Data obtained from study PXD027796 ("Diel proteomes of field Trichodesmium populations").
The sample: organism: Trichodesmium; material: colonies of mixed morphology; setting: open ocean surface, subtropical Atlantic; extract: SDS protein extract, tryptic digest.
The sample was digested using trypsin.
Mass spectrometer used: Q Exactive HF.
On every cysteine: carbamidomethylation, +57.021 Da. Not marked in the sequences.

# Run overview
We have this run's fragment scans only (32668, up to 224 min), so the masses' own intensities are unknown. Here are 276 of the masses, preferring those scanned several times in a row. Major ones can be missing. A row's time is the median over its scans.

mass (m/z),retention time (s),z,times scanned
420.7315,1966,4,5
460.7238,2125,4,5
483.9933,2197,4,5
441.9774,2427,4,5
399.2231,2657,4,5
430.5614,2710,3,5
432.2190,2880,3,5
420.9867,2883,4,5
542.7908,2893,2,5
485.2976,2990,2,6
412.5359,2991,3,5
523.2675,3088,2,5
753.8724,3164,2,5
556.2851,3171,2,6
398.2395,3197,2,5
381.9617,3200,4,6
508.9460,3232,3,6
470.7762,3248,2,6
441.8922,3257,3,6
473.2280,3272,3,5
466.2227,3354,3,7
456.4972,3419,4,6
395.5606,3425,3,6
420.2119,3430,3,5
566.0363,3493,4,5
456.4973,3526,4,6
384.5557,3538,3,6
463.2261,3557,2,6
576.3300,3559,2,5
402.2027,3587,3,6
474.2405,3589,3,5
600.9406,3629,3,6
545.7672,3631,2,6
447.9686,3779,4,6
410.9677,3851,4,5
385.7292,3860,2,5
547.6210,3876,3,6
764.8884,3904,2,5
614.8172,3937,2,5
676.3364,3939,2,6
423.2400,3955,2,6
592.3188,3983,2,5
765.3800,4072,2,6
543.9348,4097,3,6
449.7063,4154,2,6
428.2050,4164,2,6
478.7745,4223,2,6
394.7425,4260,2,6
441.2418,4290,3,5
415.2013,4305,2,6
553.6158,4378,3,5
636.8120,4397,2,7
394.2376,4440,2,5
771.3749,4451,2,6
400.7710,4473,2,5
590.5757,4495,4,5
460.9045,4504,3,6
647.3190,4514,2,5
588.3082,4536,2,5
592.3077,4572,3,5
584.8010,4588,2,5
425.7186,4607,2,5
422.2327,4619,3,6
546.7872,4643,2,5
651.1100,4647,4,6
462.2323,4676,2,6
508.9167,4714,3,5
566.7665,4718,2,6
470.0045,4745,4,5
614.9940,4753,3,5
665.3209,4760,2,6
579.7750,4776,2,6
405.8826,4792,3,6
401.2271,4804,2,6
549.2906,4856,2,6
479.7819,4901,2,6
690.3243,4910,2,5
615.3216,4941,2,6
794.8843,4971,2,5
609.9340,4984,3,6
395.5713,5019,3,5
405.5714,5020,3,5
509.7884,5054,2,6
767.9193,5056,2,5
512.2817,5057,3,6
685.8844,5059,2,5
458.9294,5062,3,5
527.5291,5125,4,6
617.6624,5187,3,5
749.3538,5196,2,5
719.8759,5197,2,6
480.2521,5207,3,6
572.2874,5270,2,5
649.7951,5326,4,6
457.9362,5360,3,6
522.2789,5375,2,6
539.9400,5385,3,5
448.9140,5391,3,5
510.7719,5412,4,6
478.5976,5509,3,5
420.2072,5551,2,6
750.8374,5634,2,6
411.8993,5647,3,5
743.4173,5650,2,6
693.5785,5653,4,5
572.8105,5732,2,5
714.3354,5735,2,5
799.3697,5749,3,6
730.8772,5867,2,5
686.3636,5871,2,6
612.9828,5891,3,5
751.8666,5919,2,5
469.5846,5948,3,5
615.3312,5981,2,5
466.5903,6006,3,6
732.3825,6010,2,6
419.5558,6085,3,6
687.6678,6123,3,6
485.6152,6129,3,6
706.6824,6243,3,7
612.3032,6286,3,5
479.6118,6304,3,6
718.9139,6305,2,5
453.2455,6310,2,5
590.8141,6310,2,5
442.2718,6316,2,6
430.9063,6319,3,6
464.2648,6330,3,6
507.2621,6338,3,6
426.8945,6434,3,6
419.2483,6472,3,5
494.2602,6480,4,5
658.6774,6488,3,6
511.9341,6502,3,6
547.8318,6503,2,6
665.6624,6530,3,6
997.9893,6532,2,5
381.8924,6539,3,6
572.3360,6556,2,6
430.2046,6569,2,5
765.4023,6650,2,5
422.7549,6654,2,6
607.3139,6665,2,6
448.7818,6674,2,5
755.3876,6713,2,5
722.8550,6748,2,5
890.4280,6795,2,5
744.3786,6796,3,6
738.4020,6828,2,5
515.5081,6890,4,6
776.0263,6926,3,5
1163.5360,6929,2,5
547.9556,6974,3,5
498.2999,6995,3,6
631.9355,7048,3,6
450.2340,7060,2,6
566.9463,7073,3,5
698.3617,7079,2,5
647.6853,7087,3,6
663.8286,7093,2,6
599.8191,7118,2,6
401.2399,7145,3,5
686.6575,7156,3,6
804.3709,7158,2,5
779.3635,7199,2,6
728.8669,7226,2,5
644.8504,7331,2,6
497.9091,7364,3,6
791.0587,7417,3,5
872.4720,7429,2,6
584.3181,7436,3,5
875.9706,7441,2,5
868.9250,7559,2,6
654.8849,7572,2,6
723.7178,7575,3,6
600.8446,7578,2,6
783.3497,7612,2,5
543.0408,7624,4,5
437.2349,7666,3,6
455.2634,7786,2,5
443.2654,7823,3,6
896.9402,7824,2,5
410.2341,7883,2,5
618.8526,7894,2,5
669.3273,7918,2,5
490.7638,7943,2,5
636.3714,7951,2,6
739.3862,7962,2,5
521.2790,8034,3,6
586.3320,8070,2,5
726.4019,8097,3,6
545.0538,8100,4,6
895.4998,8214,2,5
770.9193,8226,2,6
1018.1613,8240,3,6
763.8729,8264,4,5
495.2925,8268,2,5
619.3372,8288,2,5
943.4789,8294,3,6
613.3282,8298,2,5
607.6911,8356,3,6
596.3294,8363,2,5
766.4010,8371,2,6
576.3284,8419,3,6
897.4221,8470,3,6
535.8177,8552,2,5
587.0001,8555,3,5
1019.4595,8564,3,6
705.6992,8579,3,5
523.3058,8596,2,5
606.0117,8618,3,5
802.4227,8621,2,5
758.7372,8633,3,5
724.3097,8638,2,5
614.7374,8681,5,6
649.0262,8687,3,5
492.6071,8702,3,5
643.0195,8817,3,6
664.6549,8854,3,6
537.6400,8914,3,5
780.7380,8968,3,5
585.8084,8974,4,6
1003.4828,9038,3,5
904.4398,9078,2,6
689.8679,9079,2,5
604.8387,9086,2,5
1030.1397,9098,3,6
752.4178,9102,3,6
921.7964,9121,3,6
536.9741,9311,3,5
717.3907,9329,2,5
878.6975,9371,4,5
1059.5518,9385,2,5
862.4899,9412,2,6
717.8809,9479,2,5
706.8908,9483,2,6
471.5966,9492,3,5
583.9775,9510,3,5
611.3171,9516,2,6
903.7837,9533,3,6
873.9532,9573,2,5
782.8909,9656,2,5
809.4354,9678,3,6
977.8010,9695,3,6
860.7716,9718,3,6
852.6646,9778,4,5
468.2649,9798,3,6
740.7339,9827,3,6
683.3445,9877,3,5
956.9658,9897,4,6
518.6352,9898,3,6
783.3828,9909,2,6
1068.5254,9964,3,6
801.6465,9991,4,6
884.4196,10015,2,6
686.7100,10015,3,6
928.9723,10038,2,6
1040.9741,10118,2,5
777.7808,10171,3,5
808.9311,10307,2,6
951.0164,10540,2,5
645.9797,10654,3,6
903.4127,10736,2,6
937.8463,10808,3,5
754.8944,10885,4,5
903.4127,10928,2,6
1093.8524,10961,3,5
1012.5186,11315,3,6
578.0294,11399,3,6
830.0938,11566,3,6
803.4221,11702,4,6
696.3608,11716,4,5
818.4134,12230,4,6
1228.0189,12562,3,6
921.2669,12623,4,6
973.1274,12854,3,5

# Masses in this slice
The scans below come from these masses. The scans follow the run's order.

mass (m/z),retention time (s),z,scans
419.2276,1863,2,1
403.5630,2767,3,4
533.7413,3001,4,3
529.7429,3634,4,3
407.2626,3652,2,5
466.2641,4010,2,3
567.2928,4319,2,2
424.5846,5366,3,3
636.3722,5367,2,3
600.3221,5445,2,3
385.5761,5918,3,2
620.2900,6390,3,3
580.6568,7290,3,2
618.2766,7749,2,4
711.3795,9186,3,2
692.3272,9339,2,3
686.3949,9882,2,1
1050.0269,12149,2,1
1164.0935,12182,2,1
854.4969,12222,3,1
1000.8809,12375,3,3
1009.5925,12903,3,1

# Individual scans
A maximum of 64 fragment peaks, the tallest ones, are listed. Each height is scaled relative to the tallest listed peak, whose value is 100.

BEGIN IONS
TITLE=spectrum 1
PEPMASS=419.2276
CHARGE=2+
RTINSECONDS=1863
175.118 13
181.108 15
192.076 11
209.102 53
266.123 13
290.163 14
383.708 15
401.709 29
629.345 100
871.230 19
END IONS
Annotation: y1 (175.118), y5 (629.345), y6^2 (383.708), b2 (209.102), b3 (266.123), a2 (181.108)
Call: AHGIHFR
Reliability: high

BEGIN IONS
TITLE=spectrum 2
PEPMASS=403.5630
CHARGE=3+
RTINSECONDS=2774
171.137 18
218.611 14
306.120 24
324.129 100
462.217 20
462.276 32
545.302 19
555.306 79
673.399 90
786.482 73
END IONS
Annotation: y4 (545.302), y5 (673.399), y6 (786.482), y7^2 (462.276), y9^2 (555.306), int. GEH-H2O (306.120), int. GEH (324.129)
Call: VGEHLKERLQ
Reliability: high

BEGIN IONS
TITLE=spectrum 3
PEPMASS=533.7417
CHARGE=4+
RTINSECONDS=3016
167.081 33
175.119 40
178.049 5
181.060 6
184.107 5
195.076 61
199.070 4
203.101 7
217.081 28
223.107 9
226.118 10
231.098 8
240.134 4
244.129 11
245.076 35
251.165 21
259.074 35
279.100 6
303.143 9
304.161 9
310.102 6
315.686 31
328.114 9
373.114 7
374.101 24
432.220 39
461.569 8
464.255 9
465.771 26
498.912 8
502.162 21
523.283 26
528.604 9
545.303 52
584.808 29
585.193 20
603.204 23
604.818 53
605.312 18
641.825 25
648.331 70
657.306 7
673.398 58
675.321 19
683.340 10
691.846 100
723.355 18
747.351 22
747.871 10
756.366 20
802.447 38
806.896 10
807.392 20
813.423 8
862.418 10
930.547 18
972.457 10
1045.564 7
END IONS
Annotation: y1 (175.119), y2 (304.161), y3 (432.220), y4 (545.303), y5 (673.398), y6 (802.447), y7 (930.547), y7^2 (465.771), y8 (1045.564), y8^2 (523.283), y9^2 (604.818), y10^2 (648.331), y11^2 (691.846), y11^3 (461.569), y11-NH3^2 (683.340), b2-NH3 (259.074), int. TD-H2O (199.070), int. ET-CO (203.101), int. TD (217.081), int. ET (231.098), int. DK (244.129)
Call: QM[Oxidation]EETDSSYDKEKLQER
Reliability: high

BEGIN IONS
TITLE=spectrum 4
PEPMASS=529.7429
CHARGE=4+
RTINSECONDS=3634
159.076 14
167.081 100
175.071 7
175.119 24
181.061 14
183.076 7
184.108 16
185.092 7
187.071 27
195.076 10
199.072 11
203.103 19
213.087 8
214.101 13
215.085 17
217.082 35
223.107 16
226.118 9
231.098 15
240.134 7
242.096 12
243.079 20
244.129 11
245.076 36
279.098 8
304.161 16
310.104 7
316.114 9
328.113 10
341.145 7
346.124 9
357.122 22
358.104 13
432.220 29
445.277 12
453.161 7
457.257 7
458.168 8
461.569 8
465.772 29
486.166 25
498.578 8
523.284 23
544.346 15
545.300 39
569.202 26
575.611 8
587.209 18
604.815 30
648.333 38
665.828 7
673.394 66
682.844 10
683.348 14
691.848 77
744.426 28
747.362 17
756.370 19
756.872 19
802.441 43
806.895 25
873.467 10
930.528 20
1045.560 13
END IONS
Relative to scan 3, the neutral mass is about 16.00 Da lighter. The peaks in common include scan 3's y7, y7^2, y8, y8^2, y9^2, y10^2, y11^2 and y11^3.
Annotation: y1 (175.119), y2 (304.161), y3 (432.220), y4 (545.300), y5 (673.394), y6 (802.441), y7 (930.528), y7^2 (465.772), y8 (1045.560), y8^2 (523.284), y9^2 (604.815), y10^2 (648.333), y11^2 (691.848), y11^3 (461.569), y7-NH3^2 (457.257), y11-H2O^2 (682.844), b2-H2O (242.096), b2-NH3 (243.079), int. SS (175.071), int. TD-H2O (199.072), int. ET-CO (203.103), int. ET-H2O (213.087), int. TD (217.082), int. ET (231.098), int. DK (244.129), int. YD (279.098), int. ETD-H2O (328.113), int. ETD (346.124), int. DSSY (453.161), y11-H2O^2+i (683.348)
Call: QMEETDSSYDKEKLQER
Reliability: high

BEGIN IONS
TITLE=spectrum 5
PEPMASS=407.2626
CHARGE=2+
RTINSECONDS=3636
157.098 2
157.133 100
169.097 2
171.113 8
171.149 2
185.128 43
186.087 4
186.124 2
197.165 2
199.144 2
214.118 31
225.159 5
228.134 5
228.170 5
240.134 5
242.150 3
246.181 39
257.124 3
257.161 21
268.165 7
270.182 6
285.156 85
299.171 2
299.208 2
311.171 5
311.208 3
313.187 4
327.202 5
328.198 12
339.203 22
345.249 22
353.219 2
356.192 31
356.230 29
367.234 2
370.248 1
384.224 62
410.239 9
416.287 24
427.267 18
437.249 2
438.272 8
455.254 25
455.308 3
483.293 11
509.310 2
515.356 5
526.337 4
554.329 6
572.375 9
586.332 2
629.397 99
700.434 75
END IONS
Annotation: y2 (246.181), y3 (345.249), y4 (416.287), y5 (515.356), y6 (572.375), y7 (629.397), y8 (700.434), b2 (185.128), b3 (242.150), b4 (299.171), y2-H2O (228.170), a2 (157.133), int. GV (157.098), int. VA (171.113), int. VV-CO (171.149), int. AGG (186.087), int. VV (199.144), int. GGV (214.118), int. GVA (228.134), int. VAV (270.182), int. AGGV (285.156), int. GVAV (327.202)
Call: LAGGVAVVK
Reliability: high

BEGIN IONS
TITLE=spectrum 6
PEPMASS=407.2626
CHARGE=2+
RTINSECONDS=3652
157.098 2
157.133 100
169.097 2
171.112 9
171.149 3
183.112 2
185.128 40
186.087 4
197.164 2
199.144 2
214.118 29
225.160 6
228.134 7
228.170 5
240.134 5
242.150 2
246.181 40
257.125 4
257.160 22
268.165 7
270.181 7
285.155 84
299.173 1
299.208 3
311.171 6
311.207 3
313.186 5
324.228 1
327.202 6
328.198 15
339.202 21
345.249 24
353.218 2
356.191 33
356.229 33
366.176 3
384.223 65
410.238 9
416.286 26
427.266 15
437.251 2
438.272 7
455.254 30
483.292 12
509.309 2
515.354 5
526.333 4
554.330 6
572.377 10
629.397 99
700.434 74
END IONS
Same precursor as scan 5 and at about the same time. Shared peaks include that scan's b4, y2, y3, y4, y5, y6, y7 and y8.
Annotation: y2 (246.181), y3 (345.249), y4 (416.286), y5 (515.354), y6 (572.377), y7 (629.397), y8 (700.434), b2 (185.128), b3 (242.150), b4 (299.173), y2-H2O (228.170), a2 (157.133), int. GV (157.098), int. VA (171.112), int. VV-CO (171.149), int. AGG (186.087), int. VV (199.144), int. GGV (214.118), int. GVA (228.134), int. VAV (270.181), int. AGGV (285.155), int. GVAV (327.202)
Call: LAGGVAVVK
Reliability: high

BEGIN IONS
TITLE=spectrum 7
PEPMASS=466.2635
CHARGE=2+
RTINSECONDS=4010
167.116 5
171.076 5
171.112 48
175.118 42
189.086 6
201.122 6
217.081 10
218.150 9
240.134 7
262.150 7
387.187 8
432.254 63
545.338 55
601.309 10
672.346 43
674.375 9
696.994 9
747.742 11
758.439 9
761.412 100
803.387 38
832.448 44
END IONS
Annotation: y1 (175.118), y2 (262.150), y4 (432.254), y5 (545.338), y6 (674.375), y7 (761.412), y8 (832.448), b2 (171.112), b4 (387.187), b3-H2O (240.134), int. SE-CO (189.086), int. IS (201.122), int. SE (217.081)
Call: VASELGISR
Reliability: high

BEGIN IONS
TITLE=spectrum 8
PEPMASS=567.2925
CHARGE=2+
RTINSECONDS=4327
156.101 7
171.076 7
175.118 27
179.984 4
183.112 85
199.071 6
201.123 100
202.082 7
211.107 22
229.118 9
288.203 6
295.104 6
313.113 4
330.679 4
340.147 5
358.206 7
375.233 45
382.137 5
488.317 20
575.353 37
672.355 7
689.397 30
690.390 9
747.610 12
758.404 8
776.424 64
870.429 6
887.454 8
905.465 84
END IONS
Annotation: y1 (175.118), y2 (288.203), y3 (375.233), y4 (488.317), y5 (575.353), y6 (689.397), y7 (776.424), y8 (905.465), b2 (229.118), y3-NH3 (358.206), y8-H2O (887.454), b2-H2O (211.107), b3-H2O (340.147), a2 (201.123), int. SN (202.082)
Call: EVESNSLSIR
Reliability: high

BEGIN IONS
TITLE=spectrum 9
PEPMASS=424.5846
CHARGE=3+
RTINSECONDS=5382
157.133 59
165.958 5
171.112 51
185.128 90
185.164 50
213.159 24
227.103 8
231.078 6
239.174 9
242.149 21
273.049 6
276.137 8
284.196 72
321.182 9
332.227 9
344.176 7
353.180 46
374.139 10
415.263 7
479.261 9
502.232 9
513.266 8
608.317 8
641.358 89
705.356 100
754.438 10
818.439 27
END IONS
Annotation: y3 (332.227), y4 (479.261), y6 (705.356), y6^2 (353.180), y7 (818.439), b2 (171.112), b3 (242.149), y4-CH4SO (415.263), y6-CH4SO (641.358), y6-CH4SO^2 (321.182), y6-H2O^2 (344.176), y7-CH4SO (754.438), int. VAL (284.196), int. PEM[Oxidation] (374.139), int. PEM[Oxidation]K (502.232)
Call: AVALVIPEM[Oxidation]KGK
Reliability: high

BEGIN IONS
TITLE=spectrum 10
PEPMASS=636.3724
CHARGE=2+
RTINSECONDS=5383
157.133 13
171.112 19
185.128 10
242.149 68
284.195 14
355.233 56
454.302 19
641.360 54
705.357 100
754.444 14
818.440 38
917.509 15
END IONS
The same neutral mass as scan 9, in a different charge state and at about the same time. Shared peaks include that scan's b2, b3, y6 and y7.
Annotation: y6 (705.357), y7 (818.440), y8 (917.509), b2 (171.112), b3 (242.149), b4 (355.233), b5 (454.302), y6-CH4SO (641.360), y7-CH4SO (754.444), int. AL-CO (157.133), int. AL (185.128), int. VAL (284.195)
Call: AVALVIPEM[Oxidation]KGK
Reliability: fairly high

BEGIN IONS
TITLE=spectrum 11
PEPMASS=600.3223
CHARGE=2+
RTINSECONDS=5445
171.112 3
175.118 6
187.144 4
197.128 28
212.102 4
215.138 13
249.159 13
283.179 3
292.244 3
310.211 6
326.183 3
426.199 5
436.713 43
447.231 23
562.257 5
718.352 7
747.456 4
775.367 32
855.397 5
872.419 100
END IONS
Annotation: y1 (175.118), y4 (447.231), y5 (562.257), y7 (718.352), y8 (775.367), y9 (872.419), y9^2 (436.713), b2 (215.138), y9-NH3 (855.397), b2-H2O (197.128), b3-H2O (310.211), a2 (187.144), int. PGG (212.102), int. PGGVD (426.199)
Call: ITIPGGVDNGTR
Reliability: high

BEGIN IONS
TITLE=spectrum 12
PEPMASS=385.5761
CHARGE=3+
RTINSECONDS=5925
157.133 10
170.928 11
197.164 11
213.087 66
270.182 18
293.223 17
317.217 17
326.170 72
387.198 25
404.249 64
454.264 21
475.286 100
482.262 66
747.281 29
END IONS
Annotation: y3 (317.217), y4 (404.249), y5 (475.286), b4 (454.264), int. PDL (326.170)
Call: LKPDLIASGIK
Reliability: fairly high

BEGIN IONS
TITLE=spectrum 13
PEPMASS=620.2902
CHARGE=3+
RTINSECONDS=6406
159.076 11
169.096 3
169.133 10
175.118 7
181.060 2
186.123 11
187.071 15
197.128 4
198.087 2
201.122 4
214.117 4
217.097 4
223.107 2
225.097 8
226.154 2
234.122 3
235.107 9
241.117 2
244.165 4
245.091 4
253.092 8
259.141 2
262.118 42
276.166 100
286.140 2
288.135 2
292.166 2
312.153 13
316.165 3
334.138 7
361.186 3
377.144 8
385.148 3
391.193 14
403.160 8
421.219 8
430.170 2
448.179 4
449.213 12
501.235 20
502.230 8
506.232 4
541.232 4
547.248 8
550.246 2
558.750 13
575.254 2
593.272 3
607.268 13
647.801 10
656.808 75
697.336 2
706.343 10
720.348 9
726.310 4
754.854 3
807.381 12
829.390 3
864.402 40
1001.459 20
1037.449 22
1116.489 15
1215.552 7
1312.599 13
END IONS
Annotation: nothing assigned
Call: none found

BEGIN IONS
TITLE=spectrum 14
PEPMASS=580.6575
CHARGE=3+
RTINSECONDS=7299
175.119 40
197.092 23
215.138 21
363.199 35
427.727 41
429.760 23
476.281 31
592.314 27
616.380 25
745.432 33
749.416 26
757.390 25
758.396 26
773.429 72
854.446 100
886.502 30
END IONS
Annotation: y1 (175.119), y3 (363.199), y4 (476.281), y7 (757.390), y8 (854.446), y8^2 (427.727), y14^2 (749.416), b7 (773.429), a2 (215.138), a7 (745.432)
Call: IEGLRGFIPGSHISTR
Reliability: fairly high

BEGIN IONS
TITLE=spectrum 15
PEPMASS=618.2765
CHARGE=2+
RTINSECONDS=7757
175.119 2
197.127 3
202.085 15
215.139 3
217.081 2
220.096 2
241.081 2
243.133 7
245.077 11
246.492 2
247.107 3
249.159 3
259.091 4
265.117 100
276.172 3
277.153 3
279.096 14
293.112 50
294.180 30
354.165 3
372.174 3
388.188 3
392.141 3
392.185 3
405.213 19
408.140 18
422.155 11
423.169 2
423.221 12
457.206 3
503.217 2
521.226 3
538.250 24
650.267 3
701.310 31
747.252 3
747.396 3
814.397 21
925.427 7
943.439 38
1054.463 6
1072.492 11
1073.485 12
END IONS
Annotation: y2 (294.180), y3 (423.221), y4 (538.250), y5 (701.310), y6 (814.397), y7 (943.439), b2 (293.112), b3 (422.155), y2-H2O (276.172), y2-NH3 (277.153), y3-H2O (405.213), y4-NH3 (521.226), y7-H2O (925.427), y8-H2O (1054.463), a2 (265.117), int. EL-CO (215.139), int. DE-CO (217.081), int. EE-H2O (241.081), int. EL (243.133), int. DE (245.077), int. EE (259.091), int. YD (279.096), int. EEL-H2O (354.165), int. EEL (372.174), int. YDE (408.140)
Call: YEELYDEFK
Reliability: high

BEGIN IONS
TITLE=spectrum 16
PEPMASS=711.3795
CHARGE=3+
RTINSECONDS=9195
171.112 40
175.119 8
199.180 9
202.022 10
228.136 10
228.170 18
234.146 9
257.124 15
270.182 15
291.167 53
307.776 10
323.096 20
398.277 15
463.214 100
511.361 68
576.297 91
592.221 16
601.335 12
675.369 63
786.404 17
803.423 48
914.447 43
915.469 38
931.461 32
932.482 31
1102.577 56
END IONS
Annotation: y2 (234.146), y3 (291.167), y5 (463.214), y6 (576.297), y7 (675.369), y8 (803.423), b2 (171.112), b3 (270.182), b4 (398.277), b5 (511.361), b10 (1102.577), b11^2 (601.335), y8-NH3 (786.404), y9-NH3 (914.447), int. VQ (228.136), int. VK (228.170), int. QQ (257.124)
Call: AVVKIPYDTDVQQVLGDGSK
Reliability: high

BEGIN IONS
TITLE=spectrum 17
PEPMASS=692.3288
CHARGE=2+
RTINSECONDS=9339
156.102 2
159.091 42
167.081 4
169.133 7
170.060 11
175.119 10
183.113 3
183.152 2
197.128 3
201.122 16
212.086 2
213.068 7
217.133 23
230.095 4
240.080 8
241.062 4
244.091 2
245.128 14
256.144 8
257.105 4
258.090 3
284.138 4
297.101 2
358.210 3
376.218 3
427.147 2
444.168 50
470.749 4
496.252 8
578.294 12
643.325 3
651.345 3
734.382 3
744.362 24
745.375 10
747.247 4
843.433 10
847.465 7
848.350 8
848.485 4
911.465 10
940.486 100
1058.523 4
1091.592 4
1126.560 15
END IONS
Annotation: y1 (175.119), y4 (496.252), y5 (643.325), y6 (744.362), y7 (843.433), y8 (940.486), y8^2 (470.749), y9 (1126.560), b2 (258.090), b3 (444.168), b2-H2O (240.080), a2 (230.095), int. PV-CO (169.133), int. VT-H2O (183.113), int. PV (197.128), int. VT (201.122), int. PW-CO (256.144), int. PW (284.138), immonium W (159.091)
Call: CPWPVTFSYAR
Reliability: high

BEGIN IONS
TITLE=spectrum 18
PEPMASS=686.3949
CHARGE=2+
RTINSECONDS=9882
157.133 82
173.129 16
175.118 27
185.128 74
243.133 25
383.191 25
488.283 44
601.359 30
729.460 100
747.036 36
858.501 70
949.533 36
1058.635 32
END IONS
Annotation: y1 (175.118), y4 (488.283), y5 (601.359), y6 (729.460), y7 (858.501), b2 (185.128), b4-H2O (383.191), a2 (157.133), int. LE (243.133)
Call: ALESLEKLLAER
Reliability: high

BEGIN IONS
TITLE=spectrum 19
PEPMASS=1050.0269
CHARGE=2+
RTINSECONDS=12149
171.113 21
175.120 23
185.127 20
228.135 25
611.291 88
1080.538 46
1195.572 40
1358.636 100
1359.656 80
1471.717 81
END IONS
Annotation: y1 (175.120), y4 (611.291), y8 (1080.538), y9 (1195.572), y10 (1358.636), y11 (1471.717), b2 (171.113), int. GIG (228.135)
Call: IGIGDATLYDQILDW[Oxidation]SFR
Reliability: low

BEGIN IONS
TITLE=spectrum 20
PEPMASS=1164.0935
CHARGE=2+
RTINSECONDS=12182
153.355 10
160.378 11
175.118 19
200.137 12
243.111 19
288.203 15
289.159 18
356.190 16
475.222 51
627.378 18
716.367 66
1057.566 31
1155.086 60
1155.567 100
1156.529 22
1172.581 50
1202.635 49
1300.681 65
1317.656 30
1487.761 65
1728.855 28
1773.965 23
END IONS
Annotation: y1 (175.118), y3 (289.159), y5 (475.222), y7 (716.367), y10 (1057.566), y11 (1172.581), y12 (1300.681), y16 (1728.855), p-H2O^2 (1155.086), p-NH3^2 (1155.567)
Call: ENKNLADEIKDLLDQLGEGGR
Reliability: fairly high

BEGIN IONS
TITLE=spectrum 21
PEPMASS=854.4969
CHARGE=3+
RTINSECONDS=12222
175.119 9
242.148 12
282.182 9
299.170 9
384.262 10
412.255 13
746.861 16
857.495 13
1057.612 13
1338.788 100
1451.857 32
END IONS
Annotation: y1 (175.119), y7 (857.495), y9 (1057.612), y12 (1338.788), y13 (1451.857), b3 (242.148), b4 (299.170), b5 (412.255), int. PLA (282.182)
Call: AGLGLLEGAQTVLPLASIYHLGLVR
Reliability: low
Could also be: AGLGLLEGAQTVLPLASIYHLGIVR (low)

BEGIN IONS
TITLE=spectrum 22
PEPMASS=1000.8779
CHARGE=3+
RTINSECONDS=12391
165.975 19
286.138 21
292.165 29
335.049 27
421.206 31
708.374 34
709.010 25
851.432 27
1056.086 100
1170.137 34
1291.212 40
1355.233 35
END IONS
Annotation: y12^2 (708.374), y19^2 (1056.086), y21^2 (1170.137), y24^2 (1355.233), b2 (292.165), b3 (421.206), int. GLD (286.138)
Call: YKELQDIIAILGLDELSEEDRLVVAR
Reliability: low

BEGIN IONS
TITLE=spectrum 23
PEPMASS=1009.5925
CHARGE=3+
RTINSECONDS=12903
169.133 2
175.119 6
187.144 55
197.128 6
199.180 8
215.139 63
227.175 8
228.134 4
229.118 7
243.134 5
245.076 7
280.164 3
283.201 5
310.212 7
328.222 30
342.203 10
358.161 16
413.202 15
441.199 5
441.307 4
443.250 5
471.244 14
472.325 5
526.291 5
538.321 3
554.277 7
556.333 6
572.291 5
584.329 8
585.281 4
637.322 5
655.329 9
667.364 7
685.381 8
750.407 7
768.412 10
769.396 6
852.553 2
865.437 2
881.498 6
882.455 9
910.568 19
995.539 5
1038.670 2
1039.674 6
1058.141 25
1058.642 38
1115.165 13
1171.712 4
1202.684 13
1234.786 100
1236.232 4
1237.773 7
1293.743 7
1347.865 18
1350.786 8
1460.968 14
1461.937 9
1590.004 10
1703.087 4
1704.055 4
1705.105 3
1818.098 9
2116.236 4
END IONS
Annotation: y1 (175.119), y4 (472.325), y8 (910.568), y9 (1038.670), y11 (1234.786), y12 (1347.865), y13 (1460.968), y14 (1590.004), y15 (1703.087), y16 (1818.098), y19^2 (1058.141), y20^2 (1115.165), y21^2 (1171.712), y22^2 (1236.232), y23^2 (1293.743), b2 (215.139), b3 (328.222), b4 (441.307), b5 (556.333), b6 (685.381), y6-NH3^2 (342.203), b2-H2O (197.128), b3-H2O (310.212), b5-H2O (538.321), b6-H2O (667.364), a2 (187.144), int. II-CO (199.180), int. II (227.175), int. LN (228.134), int. LD (229.118), int. EL (243.134), int. DE (245.076), int. LDE (358.161), int. PTVD (413.202), int. ILDE (471.244), int. PTVDL (526.291), int. PTVDLE (655.329), y19^2+i (1058.642)
Call: TIILDELNPTVDLELLPVKPIVEALLR
Reliability: high

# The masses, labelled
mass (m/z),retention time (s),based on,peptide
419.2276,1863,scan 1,AHGIHFR
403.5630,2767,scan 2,VGEHLKERLQ
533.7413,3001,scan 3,QM[Oxidation]EETDSSYDKEKLQER
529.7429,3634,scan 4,QMEETDSSYDKEKLQER
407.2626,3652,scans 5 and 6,LAGGVAVVK
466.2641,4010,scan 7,VASELGISR
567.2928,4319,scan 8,EVESNSLSIR
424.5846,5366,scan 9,AVALVIPEM[Oxidation]KGK
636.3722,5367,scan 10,AVALVIPEM[Oxidation]KGK
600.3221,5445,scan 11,ITIPGGVDNGTR
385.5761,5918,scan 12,LKPDLIASGIK
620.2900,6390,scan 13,no label
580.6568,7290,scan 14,IEGLRGFIPGSHISTR
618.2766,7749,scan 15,YEELYDEFK
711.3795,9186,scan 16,AVVKIPYDTDVQQVLGDGSK
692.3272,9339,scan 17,CPWPVTFSYAR
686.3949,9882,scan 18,ALESLEKLLAER
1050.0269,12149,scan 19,IGIGDATLYDQILDW[Oxidation]SFR (only a guess)
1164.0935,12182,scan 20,ENKNLADEIKDLLDQLGEGGR
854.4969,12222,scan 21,AGLGLLEGAQTVLPLASIYHLGLVR (I or L uncertain)
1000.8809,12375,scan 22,YKELQDIIAILGLDELSEEDRLVVAR (uncertain)
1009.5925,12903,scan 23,TIILDELNPTVDLELLPVKPIVEALLR